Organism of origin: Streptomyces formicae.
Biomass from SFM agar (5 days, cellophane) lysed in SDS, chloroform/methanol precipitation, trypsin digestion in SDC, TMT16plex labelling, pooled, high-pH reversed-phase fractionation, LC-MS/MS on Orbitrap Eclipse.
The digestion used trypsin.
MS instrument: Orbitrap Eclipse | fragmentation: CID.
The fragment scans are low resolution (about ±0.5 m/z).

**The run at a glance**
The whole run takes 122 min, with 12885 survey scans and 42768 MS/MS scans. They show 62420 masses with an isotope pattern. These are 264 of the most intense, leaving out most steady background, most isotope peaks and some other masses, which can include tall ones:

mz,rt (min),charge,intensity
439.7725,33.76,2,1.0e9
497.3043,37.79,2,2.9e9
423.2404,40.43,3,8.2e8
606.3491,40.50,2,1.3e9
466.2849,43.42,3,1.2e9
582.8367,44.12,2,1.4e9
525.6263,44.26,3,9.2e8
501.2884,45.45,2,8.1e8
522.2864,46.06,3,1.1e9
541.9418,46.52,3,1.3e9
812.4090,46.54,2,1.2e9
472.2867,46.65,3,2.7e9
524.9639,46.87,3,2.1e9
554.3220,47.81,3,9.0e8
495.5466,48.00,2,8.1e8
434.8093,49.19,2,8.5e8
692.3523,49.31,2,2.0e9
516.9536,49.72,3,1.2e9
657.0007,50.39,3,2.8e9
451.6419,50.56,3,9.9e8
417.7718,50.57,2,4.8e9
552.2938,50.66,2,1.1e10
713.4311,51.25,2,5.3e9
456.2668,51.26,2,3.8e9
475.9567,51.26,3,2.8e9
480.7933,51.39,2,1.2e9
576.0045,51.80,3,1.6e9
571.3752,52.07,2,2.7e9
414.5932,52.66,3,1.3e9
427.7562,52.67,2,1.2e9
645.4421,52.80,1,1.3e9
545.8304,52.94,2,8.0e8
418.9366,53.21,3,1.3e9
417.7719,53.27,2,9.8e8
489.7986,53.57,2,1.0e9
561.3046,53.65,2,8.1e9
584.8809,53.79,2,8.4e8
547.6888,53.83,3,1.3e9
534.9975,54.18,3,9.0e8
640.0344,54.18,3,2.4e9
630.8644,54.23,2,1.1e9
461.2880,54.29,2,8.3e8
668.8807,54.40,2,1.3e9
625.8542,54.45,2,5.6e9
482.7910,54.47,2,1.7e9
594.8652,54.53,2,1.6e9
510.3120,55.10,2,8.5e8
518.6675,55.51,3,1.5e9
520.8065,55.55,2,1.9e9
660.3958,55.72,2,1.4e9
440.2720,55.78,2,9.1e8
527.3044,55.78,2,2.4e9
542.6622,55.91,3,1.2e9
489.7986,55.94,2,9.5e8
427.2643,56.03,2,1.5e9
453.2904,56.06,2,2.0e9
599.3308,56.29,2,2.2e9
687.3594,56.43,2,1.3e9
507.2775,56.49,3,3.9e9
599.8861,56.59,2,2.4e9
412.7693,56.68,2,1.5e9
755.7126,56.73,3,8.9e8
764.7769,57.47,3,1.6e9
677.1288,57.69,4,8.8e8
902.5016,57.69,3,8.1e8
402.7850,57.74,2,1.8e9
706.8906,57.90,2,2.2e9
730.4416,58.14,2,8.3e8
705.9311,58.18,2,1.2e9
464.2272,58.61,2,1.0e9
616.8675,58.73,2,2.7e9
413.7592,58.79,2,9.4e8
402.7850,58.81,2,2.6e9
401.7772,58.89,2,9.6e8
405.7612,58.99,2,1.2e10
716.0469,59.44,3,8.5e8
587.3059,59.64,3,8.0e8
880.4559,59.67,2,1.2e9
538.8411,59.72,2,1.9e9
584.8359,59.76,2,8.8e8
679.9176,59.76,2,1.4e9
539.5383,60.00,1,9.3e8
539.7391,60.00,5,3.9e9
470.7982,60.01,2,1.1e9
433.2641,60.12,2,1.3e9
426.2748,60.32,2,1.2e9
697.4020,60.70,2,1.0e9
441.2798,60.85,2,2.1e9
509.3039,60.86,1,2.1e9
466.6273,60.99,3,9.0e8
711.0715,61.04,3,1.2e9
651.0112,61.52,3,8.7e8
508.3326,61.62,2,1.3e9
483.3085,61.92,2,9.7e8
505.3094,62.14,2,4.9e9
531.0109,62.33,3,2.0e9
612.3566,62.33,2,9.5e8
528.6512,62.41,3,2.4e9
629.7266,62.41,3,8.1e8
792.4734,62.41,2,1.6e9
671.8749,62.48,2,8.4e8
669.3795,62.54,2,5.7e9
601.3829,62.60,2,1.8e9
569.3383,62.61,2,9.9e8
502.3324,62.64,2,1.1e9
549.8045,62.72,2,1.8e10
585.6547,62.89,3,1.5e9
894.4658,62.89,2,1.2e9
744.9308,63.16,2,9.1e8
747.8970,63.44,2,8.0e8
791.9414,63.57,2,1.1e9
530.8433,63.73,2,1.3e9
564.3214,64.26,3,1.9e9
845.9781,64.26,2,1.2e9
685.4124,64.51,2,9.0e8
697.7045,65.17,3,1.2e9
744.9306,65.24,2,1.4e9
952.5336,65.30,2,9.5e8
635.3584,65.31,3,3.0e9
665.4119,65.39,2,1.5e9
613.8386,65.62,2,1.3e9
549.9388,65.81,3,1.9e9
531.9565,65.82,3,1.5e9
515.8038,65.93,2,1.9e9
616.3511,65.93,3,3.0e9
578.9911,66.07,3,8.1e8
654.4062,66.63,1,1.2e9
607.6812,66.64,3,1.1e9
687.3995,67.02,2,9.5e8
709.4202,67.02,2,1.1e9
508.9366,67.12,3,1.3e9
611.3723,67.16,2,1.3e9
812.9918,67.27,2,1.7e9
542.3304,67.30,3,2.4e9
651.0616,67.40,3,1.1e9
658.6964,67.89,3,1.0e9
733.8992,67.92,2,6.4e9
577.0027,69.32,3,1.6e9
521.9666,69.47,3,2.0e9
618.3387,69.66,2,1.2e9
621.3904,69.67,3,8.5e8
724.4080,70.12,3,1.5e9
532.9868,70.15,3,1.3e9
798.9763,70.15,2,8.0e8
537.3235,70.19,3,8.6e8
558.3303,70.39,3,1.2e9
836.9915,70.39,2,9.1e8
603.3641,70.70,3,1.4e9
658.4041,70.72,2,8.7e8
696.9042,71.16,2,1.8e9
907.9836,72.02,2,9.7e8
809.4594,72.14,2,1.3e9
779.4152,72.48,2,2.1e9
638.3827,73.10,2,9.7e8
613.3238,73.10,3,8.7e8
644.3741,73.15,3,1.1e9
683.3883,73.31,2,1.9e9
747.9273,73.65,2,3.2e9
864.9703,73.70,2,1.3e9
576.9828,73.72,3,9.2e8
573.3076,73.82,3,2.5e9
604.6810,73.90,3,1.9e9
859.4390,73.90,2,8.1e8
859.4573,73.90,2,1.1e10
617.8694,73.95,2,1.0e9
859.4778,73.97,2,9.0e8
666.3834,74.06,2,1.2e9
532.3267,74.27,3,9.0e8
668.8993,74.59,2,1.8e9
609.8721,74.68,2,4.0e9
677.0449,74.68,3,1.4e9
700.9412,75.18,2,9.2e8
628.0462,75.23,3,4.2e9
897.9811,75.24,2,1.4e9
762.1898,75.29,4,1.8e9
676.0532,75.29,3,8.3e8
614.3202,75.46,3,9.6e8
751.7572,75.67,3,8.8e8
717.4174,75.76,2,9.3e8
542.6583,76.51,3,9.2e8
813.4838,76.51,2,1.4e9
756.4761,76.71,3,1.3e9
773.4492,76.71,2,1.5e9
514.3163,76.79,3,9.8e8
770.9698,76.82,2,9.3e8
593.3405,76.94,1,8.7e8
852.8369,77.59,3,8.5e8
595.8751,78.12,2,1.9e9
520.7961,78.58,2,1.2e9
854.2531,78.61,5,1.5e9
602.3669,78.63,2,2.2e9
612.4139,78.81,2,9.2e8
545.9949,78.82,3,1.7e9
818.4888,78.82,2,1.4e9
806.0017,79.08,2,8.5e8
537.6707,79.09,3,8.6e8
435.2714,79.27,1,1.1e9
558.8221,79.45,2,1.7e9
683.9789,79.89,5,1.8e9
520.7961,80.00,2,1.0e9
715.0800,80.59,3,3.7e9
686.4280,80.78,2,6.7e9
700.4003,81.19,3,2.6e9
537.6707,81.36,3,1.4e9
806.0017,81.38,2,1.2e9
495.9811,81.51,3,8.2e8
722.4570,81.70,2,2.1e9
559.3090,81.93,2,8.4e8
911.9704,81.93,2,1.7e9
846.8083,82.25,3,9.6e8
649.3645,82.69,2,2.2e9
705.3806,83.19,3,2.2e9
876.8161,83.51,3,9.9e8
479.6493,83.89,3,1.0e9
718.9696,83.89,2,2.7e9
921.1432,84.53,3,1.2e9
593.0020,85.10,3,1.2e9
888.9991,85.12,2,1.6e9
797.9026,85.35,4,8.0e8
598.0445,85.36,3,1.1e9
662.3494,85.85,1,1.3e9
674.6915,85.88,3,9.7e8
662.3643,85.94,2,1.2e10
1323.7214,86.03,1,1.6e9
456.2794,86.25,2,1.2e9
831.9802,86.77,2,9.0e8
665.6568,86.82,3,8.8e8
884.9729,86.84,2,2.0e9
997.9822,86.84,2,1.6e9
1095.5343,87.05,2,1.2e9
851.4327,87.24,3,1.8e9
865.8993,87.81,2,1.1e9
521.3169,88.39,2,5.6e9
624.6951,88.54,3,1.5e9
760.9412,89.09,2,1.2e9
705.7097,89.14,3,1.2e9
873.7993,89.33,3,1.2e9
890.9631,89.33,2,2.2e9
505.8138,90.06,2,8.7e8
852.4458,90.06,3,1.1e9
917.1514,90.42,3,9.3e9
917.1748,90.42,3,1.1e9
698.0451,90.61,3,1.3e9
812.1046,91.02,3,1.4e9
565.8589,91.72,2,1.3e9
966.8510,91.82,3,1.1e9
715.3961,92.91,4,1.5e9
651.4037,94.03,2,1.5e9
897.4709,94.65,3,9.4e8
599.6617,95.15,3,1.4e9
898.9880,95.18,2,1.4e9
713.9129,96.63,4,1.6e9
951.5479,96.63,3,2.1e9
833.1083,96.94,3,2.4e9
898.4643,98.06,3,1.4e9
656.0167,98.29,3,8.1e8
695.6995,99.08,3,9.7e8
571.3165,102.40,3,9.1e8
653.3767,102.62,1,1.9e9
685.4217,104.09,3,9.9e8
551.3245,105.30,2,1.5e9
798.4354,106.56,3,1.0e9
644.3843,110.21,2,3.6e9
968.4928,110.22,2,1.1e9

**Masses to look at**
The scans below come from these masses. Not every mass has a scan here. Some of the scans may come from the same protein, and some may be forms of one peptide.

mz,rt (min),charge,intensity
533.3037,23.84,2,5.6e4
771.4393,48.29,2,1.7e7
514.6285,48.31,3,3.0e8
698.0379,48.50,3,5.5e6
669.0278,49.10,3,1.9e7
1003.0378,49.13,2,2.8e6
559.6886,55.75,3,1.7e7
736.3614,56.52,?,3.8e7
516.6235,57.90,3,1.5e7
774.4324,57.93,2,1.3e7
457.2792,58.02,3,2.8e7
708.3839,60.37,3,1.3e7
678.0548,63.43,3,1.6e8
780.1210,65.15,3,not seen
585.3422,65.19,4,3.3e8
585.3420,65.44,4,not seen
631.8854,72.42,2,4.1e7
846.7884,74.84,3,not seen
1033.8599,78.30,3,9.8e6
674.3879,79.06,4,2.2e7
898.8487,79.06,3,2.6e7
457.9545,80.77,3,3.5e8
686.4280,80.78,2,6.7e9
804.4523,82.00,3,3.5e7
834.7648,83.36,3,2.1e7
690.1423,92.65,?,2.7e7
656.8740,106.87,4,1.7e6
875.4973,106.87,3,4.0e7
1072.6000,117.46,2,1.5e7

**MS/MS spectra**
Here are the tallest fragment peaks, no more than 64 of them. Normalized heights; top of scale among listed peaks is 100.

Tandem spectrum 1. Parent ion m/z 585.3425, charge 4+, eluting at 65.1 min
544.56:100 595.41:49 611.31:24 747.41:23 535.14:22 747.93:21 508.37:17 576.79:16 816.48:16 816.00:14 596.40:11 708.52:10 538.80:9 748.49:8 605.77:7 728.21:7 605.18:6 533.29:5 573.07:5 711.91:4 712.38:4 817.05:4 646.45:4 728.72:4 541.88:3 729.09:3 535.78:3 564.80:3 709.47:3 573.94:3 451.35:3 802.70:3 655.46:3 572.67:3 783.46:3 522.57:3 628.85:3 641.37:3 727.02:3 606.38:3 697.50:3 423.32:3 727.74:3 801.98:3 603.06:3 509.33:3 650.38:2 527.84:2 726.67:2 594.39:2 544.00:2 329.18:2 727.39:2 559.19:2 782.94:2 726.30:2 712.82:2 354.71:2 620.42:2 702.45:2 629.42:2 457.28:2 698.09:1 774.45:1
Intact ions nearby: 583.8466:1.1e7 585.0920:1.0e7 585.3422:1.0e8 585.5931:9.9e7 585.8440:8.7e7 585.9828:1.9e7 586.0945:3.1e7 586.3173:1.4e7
Ranking:
1. [TMTpro]-VELQNGHQVLAHISGK[TMTpro]: near certain
Source protein: Translation initiation factor IF-1 (infA, A0A291QEA1)
Identified fragments: y1 451.35, y2 508.37, y3 595.41, y4 708.52, b2 533.29, b3 646.45, b10++ 711.91, b11++ 747.41, b12++ 816.00, b12+++ 544.56, b14+++ 611.31, y2 13C 509.33, y3 13C 596.40, y4 13C 709.47

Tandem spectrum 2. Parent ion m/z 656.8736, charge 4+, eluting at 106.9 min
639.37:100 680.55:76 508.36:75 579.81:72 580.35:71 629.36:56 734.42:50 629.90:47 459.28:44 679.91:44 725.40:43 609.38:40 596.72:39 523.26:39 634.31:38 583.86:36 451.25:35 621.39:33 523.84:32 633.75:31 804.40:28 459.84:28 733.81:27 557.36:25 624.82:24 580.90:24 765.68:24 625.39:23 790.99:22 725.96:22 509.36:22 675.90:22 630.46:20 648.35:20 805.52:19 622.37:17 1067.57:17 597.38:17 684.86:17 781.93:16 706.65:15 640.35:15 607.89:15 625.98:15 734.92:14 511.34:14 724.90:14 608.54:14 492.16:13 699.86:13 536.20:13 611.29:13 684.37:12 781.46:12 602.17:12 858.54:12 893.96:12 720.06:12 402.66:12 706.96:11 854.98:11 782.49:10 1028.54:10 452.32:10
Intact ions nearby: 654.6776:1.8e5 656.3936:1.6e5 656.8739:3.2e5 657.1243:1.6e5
Ranking:
1. [TMTpro]-LEEQLQIVTGLWATETGK[TMTpro]: near certain
Source protein: Putative monooxygenase (KY5_6098, A0A291QHX8)
Identified fragments: y1 451.25, y2 508.36, y3 609.38, y9++ 634.31, y10++ 684.37, y11++ 733.81, b4 804.40, b9++ 679.91, b6-NH3 1028.54, a3 648.35, y1 13C 452.32, y2 13C 509.36

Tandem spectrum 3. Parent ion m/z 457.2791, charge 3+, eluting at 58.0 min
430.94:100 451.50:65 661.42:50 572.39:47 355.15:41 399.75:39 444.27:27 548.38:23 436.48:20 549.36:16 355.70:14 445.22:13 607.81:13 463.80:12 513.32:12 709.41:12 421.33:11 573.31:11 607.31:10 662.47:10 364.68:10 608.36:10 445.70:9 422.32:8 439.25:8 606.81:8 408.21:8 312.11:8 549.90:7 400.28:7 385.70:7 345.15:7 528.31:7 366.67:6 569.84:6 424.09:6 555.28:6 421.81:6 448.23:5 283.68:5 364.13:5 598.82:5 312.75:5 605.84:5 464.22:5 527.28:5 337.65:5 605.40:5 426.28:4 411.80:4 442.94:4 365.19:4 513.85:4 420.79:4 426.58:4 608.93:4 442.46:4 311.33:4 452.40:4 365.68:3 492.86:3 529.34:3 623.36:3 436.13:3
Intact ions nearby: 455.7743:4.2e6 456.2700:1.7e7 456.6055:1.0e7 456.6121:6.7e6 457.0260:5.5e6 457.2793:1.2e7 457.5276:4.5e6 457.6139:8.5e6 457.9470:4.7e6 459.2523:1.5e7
Ranking:
1. [TMTpro]-TAAIHQVLGR: near certain
Source protein: Uncharacterized protein (KY5_3742c, A0A291QAD4)
Identified fragments: y3 345.15, y4 444.27, y5 572.39, y6 709.41, y6++ 355.15, y7++ 411.80, b3 548.38, b4 661.42, b5++ 399.75, b6++ 463.80, b7++ 513.32, prec-H2O+++ 451.50, y5 13C 573.31, b4 13C 662.47

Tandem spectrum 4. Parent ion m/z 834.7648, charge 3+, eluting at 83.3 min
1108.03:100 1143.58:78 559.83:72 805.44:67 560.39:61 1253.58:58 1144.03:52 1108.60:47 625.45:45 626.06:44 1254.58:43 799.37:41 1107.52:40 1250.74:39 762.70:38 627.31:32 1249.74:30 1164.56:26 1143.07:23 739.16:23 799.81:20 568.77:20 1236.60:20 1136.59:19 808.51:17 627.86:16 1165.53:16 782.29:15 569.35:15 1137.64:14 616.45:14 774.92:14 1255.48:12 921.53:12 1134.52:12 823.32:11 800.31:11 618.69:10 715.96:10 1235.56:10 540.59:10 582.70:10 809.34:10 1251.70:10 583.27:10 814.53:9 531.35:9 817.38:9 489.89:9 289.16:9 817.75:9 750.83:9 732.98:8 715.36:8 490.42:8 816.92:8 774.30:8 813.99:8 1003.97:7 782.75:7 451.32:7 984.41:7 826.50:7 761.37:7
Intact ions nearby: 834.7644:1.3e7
Ranking:
1. [TMTpro]-QFLDIGTGLPTADNTHEVAQA: very likely
Source protein: S-adenosyl methyltransferase (KY5_6583c, A0A291QIR1)
Identified fragments: y3 289.16, y9 984.41, y12 1253.58, y12++ 627.31, y15++ 762.70, b4 808.51, b5 921.53, b8 1136.59, b9 1249.74, b13++ 817.38, b18++ 1108.03, b19++ 1143.58, b4 13C 809.34, b8 13C 1137.64, y12 13C 1254.58

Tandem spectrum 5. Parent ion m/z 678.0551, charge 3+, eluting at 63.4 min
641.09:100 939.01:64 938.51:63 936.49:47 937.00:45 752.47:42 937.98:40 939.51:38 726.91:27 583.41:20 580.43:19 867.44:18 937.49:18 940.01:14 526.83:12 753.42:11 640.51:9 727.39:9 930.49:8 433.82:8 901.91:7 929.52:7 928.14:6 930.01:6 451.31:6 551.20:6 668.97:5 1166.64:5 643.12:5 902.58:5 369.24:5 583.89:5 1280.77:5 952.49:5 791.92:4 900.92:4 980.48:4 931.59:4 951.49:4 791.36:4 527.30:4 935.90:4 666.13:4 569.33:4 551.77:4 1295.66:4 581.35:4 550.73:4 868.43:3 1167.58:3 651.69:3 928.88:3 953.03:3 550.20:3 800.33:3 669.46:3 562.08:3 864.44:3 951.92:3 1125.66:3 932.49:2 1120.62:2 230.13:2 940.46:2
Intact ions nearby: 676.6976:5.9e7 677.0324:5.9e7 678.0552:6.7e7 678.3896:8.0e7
Ranking:
1. [TMTpro]-K[TMTpro]EWIDGDEK[TMTpro]: near certain
Source protein: Probable adenylyltransferase/sulfurtransferase MoeZ (KY5_5290, A0A291QFH4)
Identified fragments: y1 451.31, y2 580.43, y4 752.47, y5 867.44, y6 980.48, y7 1166.64, y8 1295.66, b1++ 369.24, b2++ 433.82, b3++ 526.83, b4++ 583.41, b5 1280.77, b5++ 641.09, b6++ 669.46, b7++ 726.91, b8++ 791.36, y2 13C 581.35, y4 13C 753.42, y5 13C 868.43, y7 13C 1167.58

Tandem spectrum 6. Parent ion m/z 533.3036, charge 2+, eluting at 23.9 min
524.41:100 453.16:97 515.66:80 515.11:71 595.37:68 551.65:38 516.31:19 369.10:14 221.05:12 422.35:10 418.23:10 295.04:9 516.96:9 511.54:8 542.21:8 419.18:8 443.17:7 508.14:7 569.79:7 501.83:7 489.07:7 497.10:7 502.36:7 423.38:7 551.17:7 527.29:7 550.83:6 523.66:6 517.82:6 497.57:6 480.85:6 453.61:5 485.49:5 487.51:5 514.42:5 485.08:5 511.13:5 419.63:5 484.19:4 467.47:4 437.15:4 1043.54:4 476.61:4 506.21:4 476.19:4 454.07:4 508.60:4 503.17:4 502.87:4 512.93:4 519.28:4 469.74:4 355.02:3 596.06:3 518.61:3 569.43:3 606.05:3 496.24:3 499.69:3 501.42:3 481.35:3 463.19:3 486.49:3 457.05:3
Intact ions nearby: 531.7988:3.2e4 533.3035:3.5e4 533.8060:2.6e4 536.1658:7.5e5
Ranking: not identified

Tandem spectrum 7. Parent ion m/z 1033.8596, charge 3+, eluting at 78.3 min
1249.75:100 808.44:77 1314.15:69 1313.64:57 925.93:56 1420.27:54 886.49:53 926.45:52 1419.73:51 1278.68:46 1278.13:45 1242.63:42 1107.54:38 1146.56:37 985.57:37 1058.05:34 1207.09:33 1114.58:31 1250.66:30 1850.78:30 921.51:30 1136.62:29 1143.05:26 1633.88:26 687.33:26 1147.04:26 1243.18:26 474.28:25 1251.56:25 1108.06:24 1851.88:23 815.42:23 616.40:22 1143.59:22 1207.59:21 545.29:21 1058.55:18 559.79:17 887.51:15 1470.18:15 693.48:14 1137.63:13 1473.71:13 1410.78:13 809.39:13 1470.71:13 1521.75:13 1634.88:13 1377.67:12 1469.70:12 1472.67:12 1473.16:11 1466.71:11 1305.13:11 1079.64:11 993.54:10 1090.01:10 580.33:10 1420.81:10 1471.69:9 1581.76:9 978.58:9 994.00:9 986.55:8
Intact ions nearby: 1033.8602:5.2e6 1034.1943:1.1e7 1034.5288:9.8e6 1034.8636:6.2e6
Relative to scan 4, the neutral mass is about 597.28 Da heavier. Recurring here: scan 4's b4, b5, b8, b9 and b18++. Moved by the same mass, divided by the ion's charge: scan 4's y3 to 886.49 (y9 here), y9 to 1581.76 (y15 here), y12 to 1850.78 (y18 here), y12++ to 925.93 (y18++ here).
Ranking:
1. [TMTpro]-QFLDIGTGLPTADNTHEVAQAAAPDSR: near certain
Source protein: S-adenosyl methyltransferase (KY5_6583c, A0A291QIR1)
Identified fragments: y4 474.28, y5 545.29, y6 616.40, y7 687.33, y8 815.42, y9 886.49, y10 985.57, y11 1114.58, y12 1251.56, y14 1466.71, y15 1581.76, y18 1850.78, y18++ 925.93, y22++ 1090.01, y23++ 1146.56, b2 580.33, b3 693.48, b4 808.44, b5 921.51, b6 978.58, b7 1079.64, b8 1136.62, b9 1249.75, b13 1633.88, b16++ 993.54, b17++ 1058.05, b18++ 1107.54, b19++ 1143.05, b20++ 1207.09, b21++ 1242.63, b22++ 1278.13, b23++ 1314.15, b25++ 1419.73, b25-H2O++ 1410.78, b23-NH3++ or b23-H2O++ 1305.13, b4 13C 809.39, y9 13C 887.51, y10 13C 986.55, b8 13C 1137.63, b9 13C 1250.66, b13 13C 1634.88, y18 13C 1851.88

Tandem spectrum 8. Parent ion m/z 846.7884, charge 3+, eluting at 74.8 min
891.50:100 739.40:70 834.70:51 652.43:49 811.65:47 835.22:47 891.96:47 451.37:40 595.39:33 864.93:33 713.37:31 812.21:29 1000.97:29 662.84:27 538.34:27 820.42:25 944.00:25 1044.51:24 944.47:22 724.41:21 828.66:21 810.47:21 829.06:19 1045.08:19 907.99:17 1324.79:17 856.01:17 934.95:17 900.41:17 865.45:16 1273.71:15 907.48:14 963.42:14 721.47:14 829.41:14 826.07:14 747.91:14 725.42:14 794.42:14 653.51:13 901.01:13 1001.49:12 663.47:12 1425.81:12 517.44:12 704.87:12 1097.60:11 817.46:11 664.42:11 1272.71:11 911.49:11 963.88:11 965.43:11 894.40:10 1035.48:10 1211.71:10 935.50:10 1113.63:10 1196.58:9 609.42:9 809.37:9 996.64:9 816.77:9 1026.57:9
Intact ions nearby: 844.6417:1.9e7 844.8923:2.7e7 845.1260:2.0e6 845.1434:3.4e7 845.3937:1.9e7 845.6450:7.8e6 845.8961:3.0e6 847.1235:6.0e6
Ranking:
1. [TMTpro]-VIFSSSATNLTSDTASGGSK[TMTpro]: near certain
Source protein: Uncharacterized protein (KY5_6637c, A0A291QJN8)
Identified fragments: y1 451.37, y2 538.34, y3 595.39, y4 652.43, y5 739.40, y6 810.47, y7 911.49, y8 1026.57, y9 1113.63, b2 517.44, b7 996.64, b8 1097.60, b9 1211.71, b10 1324.79, b10++ 662.84, b11 1425.81, b11++ 713.37, b14++ 864.93, b15++ 900.41, b16++ 944.00, b18++ 1000.97, b19++ 1044.51, b6-H2O 907.48, b12-H2O++ 747.91, b14-H2O++ 856.01, b15-H2O++ 891.50, b16-H2O++ 934.95, b19-H2O++ 1035.48, y12++ or y5-H2O 721.47, y16++ or y7-NH3 894.40, y4 13C 653.51

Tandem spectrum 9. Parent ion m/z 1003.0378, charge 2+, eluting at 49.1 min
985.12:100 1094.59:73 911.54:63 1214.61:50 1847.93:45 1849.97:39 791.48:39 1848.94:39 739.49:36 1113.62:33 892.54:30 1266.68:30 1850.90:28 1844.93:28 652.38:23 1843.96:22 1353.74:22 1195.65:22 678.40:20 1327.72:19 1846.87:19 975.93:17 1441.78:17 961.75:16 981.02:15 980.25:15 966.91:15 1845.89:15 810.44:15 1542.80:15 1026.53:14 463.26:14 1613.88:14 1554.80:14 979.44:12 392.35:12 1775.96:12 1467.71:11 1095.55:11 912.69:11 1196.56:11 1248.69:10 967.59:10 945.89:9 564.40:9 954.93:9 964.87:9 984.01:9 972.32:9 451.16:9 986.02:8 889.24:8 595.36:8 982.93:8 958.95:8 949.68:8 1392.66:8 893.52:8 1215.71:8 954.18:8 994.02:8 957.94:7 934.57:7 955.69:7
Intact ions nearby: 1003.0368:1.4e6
Relative to scan 8, this peptide measures about 533.28 Da lighter. Recurring here: that scan's y3, y4, y5, y6, y7, y8 and y9. Shifted by that mass: scan 8's b7 to 463.26 (b2 here), b8 to 564.40 (b3 here), b9 to 678.40 (b4 here), b10 to 791.48 (b5 here), b11 to 892.54 (b6 here).
Ranking:
1. [TMTpro]-SATNLTSDTASGGSK[TMTpro]: near certain
Source protein: Uncharacterized protein (KY5_6637c, A0A291QJN8)
Identified fragments: y3 595.36, y4 652.38, y5 739.49, y6 810.44, y7 911.54, y8 1026.53, y9 1113.62, y10 1214.61, y11 1327.72, y12 1441.78, y13 1542.80, y14 1613.88, b1 392.35, b2 463.26, b3 564.40, b4 678.40, b5 791.48, b6 892.54, b7 979.44, b8 1094.59, b9 1195.65, b10 1266.68, b11 1353.74, b13 1467.71, b14 1554.80, b10-H2O 1248.69, b12-H2O 1392.66, prec-H2O++ 994.02, y7 13C 912.69, b9 13C 1196.56, y10 13C 1215.71

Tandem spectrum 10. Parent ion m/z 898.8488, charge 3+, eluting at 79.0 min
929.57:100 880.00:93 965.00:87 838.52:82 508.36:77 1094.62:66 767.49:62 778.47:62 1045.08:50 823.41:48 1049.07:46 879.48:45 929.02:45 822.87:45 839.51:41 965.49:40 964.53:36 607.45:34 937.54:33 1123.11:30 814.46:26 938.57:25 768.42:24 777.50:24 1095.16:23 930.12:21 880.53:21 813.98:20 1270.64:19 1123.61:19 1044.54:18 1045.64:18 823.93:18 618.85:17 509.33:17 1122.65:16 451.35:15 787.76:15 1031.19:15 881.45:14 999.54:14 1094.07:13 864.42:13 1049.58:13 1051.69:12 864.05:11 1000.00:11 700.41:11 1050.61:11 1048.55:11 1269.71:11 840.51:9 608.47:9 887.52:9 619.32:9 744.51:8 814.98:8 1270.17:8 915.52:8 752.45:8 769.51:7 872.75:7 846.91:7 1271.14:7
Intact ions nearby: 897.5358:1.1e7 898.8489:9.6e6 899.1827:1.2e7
Ranking:
1. [TMTpro]-K[TMTpro]GDDLVYSSALVAC[Carbamidomethyl]VGK[TMTpro]: near certain
Source protein: Putative monooxygenase (KY5_6098, A0A291QHX8)
Identified fragments: y1 451.35, y2 508.36, y3 607.45, y4 767.49, y5 838.52, y6 937.54, b6++ 618.85, b7++ 700.41, b9++ 787.76, b10++ 823.41, b11++ 879.48, b12++ 929.02, b13++ 965.00, b14++ 1044.54, b15++ 1094.07, b16++ 1122.65, b2-NH3 777.50, b9-H2O++ 778.47, b10-H2O++ 813.98, y2 13C 509.33, y3 13C 608.47, y4 13C 768.42, y5 13C 839.51, y6 13C 938.57

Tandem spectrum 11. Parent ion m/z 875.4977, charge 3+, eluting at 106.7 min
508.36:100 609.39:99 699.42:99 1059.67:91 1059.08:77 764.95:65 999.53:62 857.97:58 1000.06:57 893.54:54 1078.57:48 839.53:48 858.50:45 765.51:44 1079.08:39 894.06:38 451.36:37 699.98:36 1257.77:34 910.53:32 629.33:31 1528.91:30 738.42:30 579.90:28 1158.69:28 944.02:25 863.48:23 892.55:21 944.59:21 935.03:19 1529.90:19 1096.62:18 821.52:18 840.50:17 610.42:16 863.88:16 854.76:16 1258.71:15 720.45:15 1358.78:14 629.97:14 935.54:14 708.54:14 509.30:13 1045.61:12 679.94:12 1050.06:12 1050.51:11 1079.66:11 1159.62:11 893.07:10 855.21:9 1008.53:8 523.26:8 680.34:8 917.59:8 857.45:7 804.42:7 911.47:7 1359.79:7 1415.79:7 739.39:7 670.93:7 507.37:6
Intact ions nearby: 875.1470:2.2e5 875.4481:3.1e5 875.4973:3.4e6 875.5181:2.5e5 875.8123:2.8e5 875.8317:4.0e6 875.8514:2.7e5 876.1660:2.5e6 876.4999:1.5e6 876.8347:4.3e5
Same neutral mass as scan 2, in a different charge state and at about the same time. The peaks in common include scan 2's b4, b9++, y1, y2 and y3.
Ranking:
1. [TMTpro]-LEEQLQIVTGLWATETGK[TMTpro]: near certain
Source protein: Putative monooxygenase (KY5_6098, A0A291QHX8)
Identified fragments: y1 451.36, y2 508.36, y3 609.39, y4 738.42, y5 839.53, y6 910.53, y7 1096.62, y13++ 854.76, b4 804.42, b5 917.59, b6 1045.61, b7 1158.69, b7++ 579.90, b8 1257.77, b9 1358.78, b9++ 679.94, b10 1415.79, b10++ 708.54, b11 1528.91, b11++ 764.95, b12++ 857.97, b13++ 893.54, b14++ 944.02, b15++ 1008.53, b16++ 1059.08, y4-H2O 720.45, y5-H2O 821.52, y6-H2O 892.55, b9-H2O++ 670.93, b10-H2O++ 699.42, b14-H2O++ 935.03, b15-H2O++ 999.53, b16-H2O++ 1050.06, b17-H2O++ or y7-H2O 1078.57, y2 13C 509.30, y3 13C 610.42, y4 13C 739.39, y5 13C 840.50, y6 13C 911.47, b7 13C 1159.62, b8 13C 1258.71, b9 13C 1359.79, b11 13C 1529.90

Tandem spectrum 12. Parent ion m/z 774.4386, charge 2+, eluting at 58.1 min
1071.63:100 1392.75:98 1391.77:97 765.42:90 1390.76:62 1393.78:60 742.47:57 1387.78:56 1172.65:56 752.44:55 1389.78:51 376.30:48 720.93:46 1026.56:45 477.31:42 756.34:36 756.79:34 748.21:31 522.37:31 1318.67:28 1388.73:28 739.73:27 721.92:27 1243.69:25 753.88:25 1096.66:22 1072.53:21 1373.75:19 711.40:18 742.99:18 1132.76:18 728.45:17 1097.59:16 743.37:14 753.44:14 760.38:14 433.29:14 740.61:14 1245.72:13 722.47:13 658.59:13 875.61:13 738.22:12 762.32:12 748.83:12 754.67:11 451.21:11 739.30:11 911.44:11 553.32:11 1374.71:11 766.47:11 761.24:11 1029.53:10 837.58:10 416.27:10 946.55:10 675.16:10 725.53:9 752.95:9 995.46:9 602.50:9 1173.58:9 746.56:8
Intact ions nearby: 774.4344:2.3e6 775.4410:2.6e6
Ranking:
1. [TMTpro]-ATPTLSAGELQR: near certain
Source protein: UvrABC system protein A (KY5_7435c, A0A291QLV9)
Identified fragments: y3 416.27, y5 602.50, y7 760.38, y10 1071.63, y11 1172.65, b1 376.30, b2 477.31, b6 875.61, b7 946.55, b9 1132.76, b10 1245.72, b11 1373.75, prec-H2O++ 765.42, y10 13C 1072.53, y11 13C 1173.58, b11 13C 1374.71

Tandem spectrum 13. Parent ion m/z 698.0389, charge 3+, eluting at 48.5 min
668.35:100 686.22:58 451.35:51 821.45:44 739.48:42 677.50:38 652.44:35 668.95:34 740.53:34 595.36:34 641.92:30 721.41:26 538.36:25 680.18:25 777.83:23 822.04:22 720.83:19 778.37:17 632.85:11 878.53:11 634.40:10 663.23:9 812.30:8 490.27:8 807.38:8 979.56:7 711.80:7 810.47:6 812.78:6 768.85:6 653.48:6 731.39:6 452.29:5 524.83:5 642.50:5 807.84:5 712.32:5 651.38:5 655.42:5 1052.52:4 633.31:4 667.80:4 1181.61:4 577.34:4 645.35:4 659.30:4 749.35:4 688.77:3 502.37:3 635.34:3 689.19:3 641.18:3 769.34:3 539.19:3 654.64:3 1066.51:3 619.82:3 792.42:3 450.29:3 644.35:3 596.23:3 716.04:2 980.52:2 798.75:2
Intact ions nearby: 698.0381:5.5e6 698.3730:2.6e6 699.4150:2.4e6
Relative to scan 9, this peptide measures about 87.03 Da heavier. Recurring here: scan 9's y3, y4, y5 and y6. Moved by the same mass: scan 9's b3 to 651.38 (b4 here), b5 to 878.53 (b6 here), b6 to 979.56 (b7 here), b7 to 1066.51 (b8 here), b8 to 1181.61 (b9 here).
Ranking:
1. [TMTpro]-SSATNLTSDTASGGSK[TMTpro]: near certain
Source protein: Uncharacterized protein (KY5_6637c, A0A291QJN8)
Identified fragments: y1 451.35, y2 538.36, y3 595.36, y4 652.44, y5 739.48, y6 810.47, b4 651.38, b6 878.53, b7 979.56, b8 1066.51, b9 1181.61, b10++ 641.92, b11++ 677.50, b12++ 720.83, b14++ 777.83, b15++ 821.45, y4-H2O 634.40, b10-H2O++ 632.85, b11-H2O++ 668.35, y1 13C 452.29, y2 13C 539.19, y3 13C 596.23, y4-H2O 13C 635.34, y4 13C 653.48, b7 13C 980.52

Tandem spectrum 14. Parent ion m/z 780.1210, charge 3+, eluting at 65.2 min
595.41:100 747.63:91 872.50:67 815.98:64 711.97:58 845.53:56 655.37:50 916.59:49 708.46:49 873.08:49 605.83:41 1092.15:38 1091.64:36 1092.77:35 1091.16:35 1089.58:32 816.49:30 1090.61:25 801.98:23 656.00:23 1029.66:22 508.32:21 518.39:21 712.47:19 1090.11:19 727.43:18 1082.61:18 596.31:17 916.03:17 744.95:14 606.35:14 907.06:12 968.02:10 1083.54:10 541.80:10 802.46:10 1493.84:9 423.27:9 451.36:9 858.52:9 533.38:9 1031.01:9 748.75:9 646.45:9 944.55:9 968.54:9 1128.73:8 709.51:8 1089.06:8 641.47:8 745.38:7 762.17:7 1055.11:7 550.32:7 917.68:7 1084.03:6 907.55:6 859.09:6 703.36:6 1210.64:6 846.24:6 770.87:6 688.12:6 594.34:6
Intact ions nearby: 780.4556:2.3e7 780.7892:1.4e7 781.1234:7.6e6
The same neutral mass as scan 1, in a different charge state and at about the same time. Shared peaks include that scan's b3, b10++, b11++, b12++, y1, y2, y3 and y4.
Ranking:
1. [TMTpro]-VELQNGHQVLAHISGK[TMTpro]: near certain
Source protein: Translation initiation factor IF-1 (infA, A0A291QEA1)
Identified fragments: y1 451.36, y2 508.32, y3 595.41, y4 708.46, y5 845.53, y5++ 423.27, y6 916.59, y7 1029.66, y8 1128.73, y15++ 968.02, b2 533.38, b3 646.45, b7 1082.61, b7++ 541.80, b8 1210.64, b8++ 605.83, b9++ 655.37, b10++ 711.97, b11 1493.84, b11++ 747.63, b12++ 815.98, b13++ 872.50, b14++ 916.03, b15++ 944.55, b14-H2O++ 907.06, y3 13C 596.31, y4 13C 709.51, y6 13C 917.68, b7 13C 1083.54

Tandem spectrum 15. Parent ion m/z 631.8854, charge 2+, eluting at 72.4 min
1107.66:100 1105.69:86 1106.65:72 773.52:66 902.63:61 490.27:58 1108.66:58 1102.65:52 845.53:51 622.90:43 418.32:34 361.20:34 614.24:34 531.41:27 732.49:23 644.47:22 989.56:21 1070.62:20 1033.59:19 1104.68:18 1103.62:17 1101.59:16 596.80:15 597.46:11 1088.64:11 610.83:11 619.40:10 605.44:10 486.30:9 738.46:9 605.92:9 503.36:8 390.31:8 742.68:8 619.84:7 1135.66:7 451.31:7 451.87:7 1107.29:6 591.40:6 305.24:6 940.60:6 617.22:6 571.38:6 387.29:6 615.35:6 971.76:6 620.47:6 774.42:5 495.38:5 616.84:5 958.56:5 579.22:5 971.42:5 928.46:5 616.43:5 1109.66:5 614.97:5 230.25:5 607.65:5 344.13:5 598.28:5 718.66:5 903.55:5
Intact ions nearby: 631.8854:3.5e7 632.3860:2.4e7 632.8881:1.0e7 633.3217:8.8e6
Ranking:
1. [TMTpro]-LIIEESVR: near certain
Source protein: Betaine aldehyde dehydrogenase (KY5_4920, A0A291QEF3)
Identified fragments: y3 361.20, y4 490.27, y5 619.40, y6 732.49, y7 845.53, b1 418.32, b2 531.41, b3 644.47, b4 773.52, b5 902.63, b6 989.56, b7 1088.64, y3-NH3 344.13, b7-H2O 1070.62, a1 390.31, a2 503.36, prec-H2O++ 622.90, b4 13C 774.42, b5 13C 903.55

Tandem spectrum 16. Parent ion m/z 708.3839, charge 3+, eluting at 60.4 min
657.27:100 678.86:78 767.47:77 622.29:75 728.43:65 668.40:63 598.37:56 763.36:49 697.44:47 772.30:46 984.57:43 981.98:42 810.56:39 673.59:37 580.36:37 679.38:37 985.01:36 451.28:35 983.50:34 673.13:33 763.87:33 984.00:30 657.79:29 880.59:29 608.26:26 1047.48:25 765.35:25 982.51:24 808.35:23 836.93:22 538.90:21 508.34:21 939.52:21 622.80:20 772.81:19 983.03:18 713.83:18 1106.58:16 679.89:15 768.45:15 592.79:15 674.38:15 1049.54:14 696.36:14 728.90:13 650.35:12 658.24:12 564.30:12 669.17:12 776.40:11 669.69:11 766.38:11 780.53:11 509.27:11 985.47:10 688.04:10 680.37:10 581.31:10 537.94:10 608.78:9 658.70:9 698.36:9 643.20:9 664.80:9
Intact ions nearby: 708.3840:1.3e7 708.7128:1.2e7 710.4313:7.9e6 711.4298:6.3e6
Ranking:
1. [TMTpro]-SGDLVSGEGHLVC[Carbamidomethyl]GK[TMTpro]: near certain
Source protein: L-threonine 3-dehydrogenase (tdh, A0A291QKU1)
Identified fragments: y1 451.28, y2 508.34, y3 668.40, y4 767.47, y5 880.59, y7++ 537.94, y12++ 780.53, b3 564.30, b5 776.40, b8 1049.54, b9 1106.58, b10++ 622.29, b11++ 678.86, b12++ 728.43, b13++ 808.35, b14++ 836.93, y3-H2O 650.35, y4 13C 768.45

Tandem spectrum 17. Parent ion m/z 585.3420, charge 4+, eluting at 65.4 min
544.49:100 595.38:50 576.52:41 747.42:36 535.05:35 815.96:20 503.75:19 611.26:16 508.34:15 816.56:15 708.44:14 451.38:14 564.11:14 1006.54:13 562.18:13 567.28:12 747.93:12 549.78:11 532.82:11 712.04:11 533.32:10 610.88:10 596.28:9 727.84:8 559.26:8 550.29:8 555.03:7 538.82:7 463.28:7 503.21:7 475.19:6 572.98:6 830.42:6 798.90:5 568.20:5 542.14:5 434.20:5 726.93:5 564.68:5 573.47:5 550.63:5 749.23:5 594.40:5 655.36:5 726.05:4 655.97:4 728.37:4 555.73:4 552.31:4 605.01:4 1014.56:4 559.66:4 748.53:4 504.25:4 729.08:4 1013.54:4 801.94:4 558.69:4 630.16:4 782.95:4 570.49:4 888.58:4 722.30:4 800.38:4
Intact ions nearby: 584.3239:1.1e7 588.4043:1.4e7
The same precursor as scan 1 and at about the same time. The peaks in common include that scan's b11++, b12++, b12+++, b14+++, y1, y2, y3 and y4.
Ranking:
1. [TMTpro]-VELQNGHQVLAHISGK[TMTpro]: near certain
Source protein: Translation initiation factor IF-1 (infA, A0A291QEA1)
Identified fragments: y1 451.38, y2 508.34, y3 595.38, y4 708.44, y11++ 726.05, y12++ 782.95, b2 533.32, b5 888.58, b9++ 655.36, b10++ 712.04, b11++ 747.42, b12++ 815.96, b12+++ 544.49, b14+++ 611.26, y3 13C 596.28

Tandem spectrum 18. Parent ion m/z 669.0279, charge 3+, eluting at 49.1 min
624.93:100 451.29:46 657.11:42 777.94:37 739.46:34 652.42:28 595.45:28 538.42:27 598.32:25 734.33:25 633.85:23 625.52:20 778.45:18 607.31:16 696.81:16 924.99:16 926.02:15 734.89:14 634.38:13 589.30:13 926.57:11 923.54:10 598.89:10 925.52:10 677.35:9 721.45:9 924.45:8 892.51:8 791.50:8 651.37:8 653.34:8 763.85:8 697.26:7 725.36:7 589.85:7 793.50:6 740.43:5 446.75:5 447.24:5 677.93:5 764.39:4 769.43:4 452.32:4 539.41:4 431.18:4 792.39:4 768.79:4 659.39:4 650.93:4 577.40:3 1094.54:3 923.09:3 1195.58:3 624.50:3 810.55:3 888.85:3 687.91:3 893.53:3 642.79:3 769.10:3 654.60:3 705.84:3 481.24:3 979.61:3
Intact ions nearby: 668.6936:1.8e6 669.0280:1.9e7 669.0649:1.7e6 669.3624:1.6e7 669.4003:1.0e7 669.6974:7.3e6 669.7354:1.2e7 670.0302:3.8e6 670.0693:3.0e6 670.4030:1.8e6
Same neutral mass as scan 9, in a different charge state and at about the same time. The peaks in common include that scan's b6, b7, b8, b9, y3, y4, y5 and y6.
Ranking:
1. [TMTpro]-SATNLTSDTASGGSK[TMTpro]: near certain
Source protein: Uncharacterized protein (KY5_6637c, A0A291QJN8)
Identified fragments: y1 451.29, y2 538.42, y3 595.45, y4 652.42, y5 739.46, y6 810.55, b5 791.50, b6 892.51, b7 979.61, b8 1094.54, b9 1195.58, b9++ 598.32, b10++ 633.85, b11++ 677.35, b12++ 705.84, b13++ 734.33, b14++ 777.94, y3-H2O 577.40, y6-NH3 793.50, b9-H2O++ 589.30, b10-H2O++ 624.93, b12-H2O++ 696.81, y12++ or y5-H2O 721.45, y1 13C 452.32, y2 13C 539.41, y4 13C 653.34, y5 13C 740.43

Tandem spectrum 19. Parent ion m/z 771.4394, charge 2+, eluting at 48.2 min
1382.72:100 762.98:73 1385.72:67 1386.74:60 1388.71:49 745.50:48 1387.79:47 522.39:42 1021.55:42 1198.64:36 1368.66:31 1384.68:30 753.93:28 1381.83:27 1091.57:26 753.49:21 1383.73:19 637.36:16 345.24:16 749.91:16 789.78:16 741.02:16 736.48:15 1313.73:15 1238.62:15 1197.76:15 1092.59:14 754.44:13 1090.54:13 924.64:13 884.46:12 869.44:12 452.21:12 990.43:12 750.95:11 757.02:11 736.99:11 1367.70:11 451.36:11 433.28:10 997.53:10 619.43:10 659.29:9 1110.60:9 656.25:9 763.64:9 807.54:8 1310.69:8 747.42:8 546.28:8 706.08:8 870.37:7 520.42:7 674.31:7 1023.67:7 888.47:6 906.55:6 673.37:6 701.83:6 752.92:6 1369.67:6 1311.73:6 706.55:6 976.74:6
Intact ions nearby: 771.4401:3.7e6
Ranking:
1. [TMTpro]-QIIHSQADIGR: very likely
Source protein: Probable adenylyltransferase/sulfurtransferase MoeZ (KY5_5290, A0A291QFH4)
Identified fragments: y3 345.24, b1 433.28, b2 546.28, b8 1197.76, b9 1310.69, b10 1367.70, y10-H2O 1091.57, y6 or b3 659.29, y10-H2O 13C 1092.59, b9 13C 1311.73

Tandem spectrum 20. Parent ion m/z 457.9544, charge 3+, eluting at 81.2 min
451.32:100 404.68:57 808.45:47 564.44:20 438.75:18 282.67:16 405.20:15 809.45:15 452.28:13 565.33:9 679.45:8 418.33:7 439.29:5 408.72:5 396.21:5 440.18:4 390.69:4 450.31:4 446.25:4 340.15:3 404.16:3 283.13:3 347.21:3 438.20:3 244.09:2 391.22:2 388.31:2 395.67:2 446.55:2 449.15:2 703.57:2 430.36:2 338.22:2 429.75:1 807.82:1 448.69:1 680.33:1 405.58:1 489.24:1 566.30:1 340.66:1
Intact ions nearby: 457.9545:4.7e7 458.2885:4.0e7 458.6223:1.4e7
Ranking:
1. [TMTpro]-FALGDLK[TMTpro]: very likely
2. [TMTpro]-FLAGDLK[TMTpro]: long shot
The peaks leave doubt about the order of one residue pair.
Source protein: Helix-turn-helix domain-containing protein (J4032_13355, A0ABY3WII1)
Identified fragments (first sequence): y1 451.32, y2 564.44, y2++ 282.67, y3 679.45, y3++ 340.15, b4++ 347.21, b5 808.45, b5++ 404.68, y2 13C 565.33, y3 13C 680.33, b5 13C 809.45

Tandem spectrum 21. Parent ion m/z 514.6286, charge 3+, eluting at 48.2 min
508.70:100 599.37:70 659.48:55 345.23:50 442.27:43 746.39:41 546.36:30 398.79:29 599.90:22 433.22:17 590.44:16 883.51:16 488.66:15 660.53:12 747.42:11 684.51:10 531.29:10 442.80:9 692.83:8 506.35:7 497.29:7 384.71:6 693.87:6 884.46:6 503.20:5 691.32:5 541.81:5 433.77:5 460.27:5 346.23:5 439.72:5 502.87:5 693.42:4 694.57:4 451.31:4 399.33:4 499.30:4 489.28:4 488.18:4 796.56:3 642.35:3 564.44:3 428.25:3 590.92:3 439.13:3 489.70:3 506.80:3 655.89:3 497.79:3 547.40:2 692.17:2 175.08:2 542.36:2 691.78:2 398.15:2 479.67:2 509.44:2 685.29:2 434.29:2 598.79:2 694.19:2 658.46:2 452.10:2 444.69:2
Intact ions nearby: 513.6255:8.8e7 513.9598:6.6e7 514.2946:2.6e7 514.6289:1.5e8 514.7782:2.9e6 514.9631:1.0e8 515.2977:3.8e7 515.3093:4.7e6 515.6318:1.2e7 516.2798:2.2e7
Ranking:
1. [TMTpro]-QIIHSQADIGR: near certain
Source protein: Probable adenylyltransferase/sulfurtransferase MoeZ (KY5_5290, A0A291QFH4)
Identified fragments: y1 175.08, y3 345.23, y4 460.27, y5 531.29, y7 746.39, b2 546.36, b3 659.48, b4 796.56, b4++ 398.79, b6++ 506.35, b7++ 541.81, b8++ 599.37, b9++ 655.89, b10++ 684.51, b8-H2O++ 590.44, y8++ or b5++ 442.27, b5 or y8 883.51, prec-H2O+++ 508.70, b2 13C 547.40, b3 13C 660.53, y7 13C 747.42

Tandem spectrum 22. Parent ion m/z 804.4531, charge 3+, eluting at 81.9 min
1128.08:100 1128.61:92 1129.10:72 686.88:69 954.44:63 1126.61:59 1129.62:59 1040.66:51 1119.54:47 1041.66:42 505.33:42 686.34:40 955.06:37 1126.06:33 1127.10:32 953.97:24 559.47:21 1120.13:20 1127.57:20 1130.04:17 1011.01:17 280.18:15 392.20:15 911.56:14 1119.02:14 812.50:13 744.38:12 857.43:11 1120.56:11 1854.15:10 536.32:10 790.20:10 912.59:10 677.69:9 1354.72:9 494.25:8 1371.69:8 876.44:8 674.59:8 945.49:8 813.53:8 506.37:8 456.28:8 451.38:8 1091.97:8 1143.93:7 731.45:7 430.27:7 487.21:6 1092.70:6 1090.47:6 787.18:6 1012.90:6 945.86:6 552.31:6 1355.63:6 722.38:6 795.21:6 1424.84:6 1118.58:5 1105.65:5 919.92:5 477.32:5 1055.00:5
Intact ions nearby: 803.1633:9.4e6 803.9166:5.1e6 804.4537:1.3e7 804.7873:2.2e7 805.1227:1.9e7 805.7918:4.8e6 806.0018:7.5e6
Ranking:
1. [TMTpro]-SLPPLVEPASELTVDEVRR: near certain
Source protein: Probable adenylyltransferase/sulfurtransferase MoeZ (KY5_5290, A0A291QFH4)
Identified fragments: y3 430.27, y4++ 280.18, y8++ 494.25, y12 1371.69, y12++ 686.34, y17++ 954.44, y18++ 1011.01, b1 392.20, b2 505.33, b5 812.50, b6 911.56, b6++ 456.28, b7 1040.66, b11 1424.84, b18++ 1119.54, y12-NH3 1354.72, a2 477.32, y12-H2O++ or y12-NH3++ 677.69, y7-NH3 or y15++ 857.43, b2 13C 506.37, b5 13C 813.53, b6 13C 912.59, b7 13C 1041.66, y12-NH3 13C 1355.63

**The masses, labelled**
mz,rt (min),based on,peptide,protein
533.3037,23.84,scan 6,unassigned,-
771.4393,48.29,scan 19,[TMTpro]-QIIHSQADIGR,Probable adenylyltransferase/sulfurtransferase MoeZ (A0A291QFH4)
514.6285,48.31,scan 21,[TMTpro]-QIIHSQADIGR,Probable adenylyltransferase/sulfurtransferase MoeZ (A0A291QFH4)
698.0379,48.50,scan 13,[TMTpro]-SSATNLTSDTASGGSK[TMTpro],Uncharacterized protein (A0A291QJN8)
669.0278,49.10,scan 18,[TMTpro]-SATNLTSDTASGGSK[TMTpro],Uncharacterized protein (A0A291QJN8)
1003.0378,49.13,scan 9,[TMTpro]-SATNLTSDTASGGSK[TMTpro],Uncharacterized protein (A0A291QJN8)
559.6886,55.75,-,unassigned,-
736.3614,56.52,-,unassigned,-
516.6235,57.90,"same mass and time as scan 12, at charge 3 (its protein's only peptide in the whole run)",[TMTpro]-ATPTLSAGELQR,UvrABC system protein A (A0A291QLV9) (rests on one peptide)
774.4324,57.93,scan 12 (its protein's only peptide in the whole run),[TMTpro]-ATPTLSAGELQR,UvrABC system protein A (A0A291QLV9) (rests on one peptide)
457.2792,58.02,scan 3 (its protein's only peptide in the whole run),[TMTpro]-TAAIHQVLGR,Uncharacterized protein (A0A291QAD4) (rests on one peptide)
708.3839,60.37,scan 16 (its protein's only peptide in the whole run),[TMTpro]-SGDLVSGEGHLVC[Carbamidomethyl]GK[TMTpro],tdh (rests on one peptide)
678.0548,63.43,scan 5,[TMTpro]-K[TMTpro]EWIDGDEK[TMTpro],Probable adenylyltransferase/sulfurtransferase MoeZ (A0A291QFH4)
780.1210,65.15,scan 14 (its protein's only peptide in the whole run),[TMTpro]-VELQNGHQVLAHISGK[TMTpro],infA (rests on one peptide)
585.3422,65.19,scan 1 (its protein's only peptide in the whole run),[TMTpro]-VELQNGHQVLAHISGK[TMTpro],infA (rests on one peptide)
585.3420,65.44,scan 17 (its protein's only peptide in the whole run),[TMTpro]-VELQNGHQVLAHISGK[TMTpro],infA (rests on one peptide)
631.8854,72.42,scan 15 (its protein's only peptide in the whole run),[TMTpro]-LIIEESVR,Betaine aldehyde dehydrogenase (A0A291QEF3) (rests on one peptide)
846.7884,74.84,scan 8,[TMTpro]-VIFSSSATNLTSDTASGGSK[TMTpro],Uncharacterized protein (A0A291QJN8)
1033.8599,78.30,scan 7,[TMTpro]-QFLDIGTGLPTADNTHEVAQAAAPDSR,S-adenosyl methyltransferase (A0A291QIR1)
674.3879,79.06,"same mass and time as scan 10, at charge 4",[TMTpro]-K[TMTpro]GDDLVYSSALVAC[Carbamidomethyl]VGK[TMTpro],Putative monooxygenase (A0A291QHX8)
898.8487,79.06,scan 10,[TMTpro]-K[TMTpro]GDDLVYSSALVAC[Carbamidomethyl]VGK[TMTpro],Putative monooxygenase (A0A291QHX8)
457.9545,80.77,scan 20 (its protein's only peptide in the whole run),[TMTpro]-FALGDLK[TMTpro],Helix-turn-helix domain-containing protein (A0ABY3WII1) (rests on one peptide)
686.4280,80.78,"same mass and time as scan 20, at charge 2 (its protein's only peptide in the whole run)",[TMTpro]-FALGDLK[TMTpro],Helix-turn-helix domain-containing protein (A0ABY3WII1) (rests on one peptide)
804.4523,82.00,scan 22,[TMTpro]-SLPPLVEPASELTVDEVRR,Probable adenylyltransferase/sulfurtransferase MoeZ (A0A291QFH4)
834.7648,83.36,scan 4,[TMTpro]-QFLDIGTGLPTADNTHEVAQA,S-adenosyl methyltransferase (A0A291QIR1)
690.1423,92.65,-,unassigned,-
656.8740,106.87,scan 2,[TMTpro]-LEEQLQIVTGLWATETGK[TMTpro],Putative monooxygenase (A0A291QHX8)
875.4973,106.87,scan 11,[TMTpro]-LEEQLQIVTGLWATETGK[TMTpro],Putative monooxygenase (A0A291QHX8)
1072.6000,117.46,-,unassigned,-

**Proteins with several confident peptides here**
- Scans 2, 10 and 11: 2 peptides of Putative monooxygenase (KY5_6098, A0A291QHX8). These scans cover residues 128-145 and 220-236 of its 307 residues.
- Scans 4 and 7: 2 peptides of S-adenosyl methyltransferase (KY5_6583c, A0A291QIR1). These scans cover residues 93-119 of its 281 residues.
- Scans 5, 19, 21 and 22: 3 peptides of Probable adenylyltransferase/sulfurtransferase MoeZ (KY5_5290, A0A291QFH4). These scans cover residues 2-20, 83-93 and 295-303 of its 392 residues.
- Scans 8, 9, 13 and 18: 3 peptides of Uncharacterized protein (KY5_6637c, A0A291QJN8). These scans cover residues 81-100 of its 375 residues.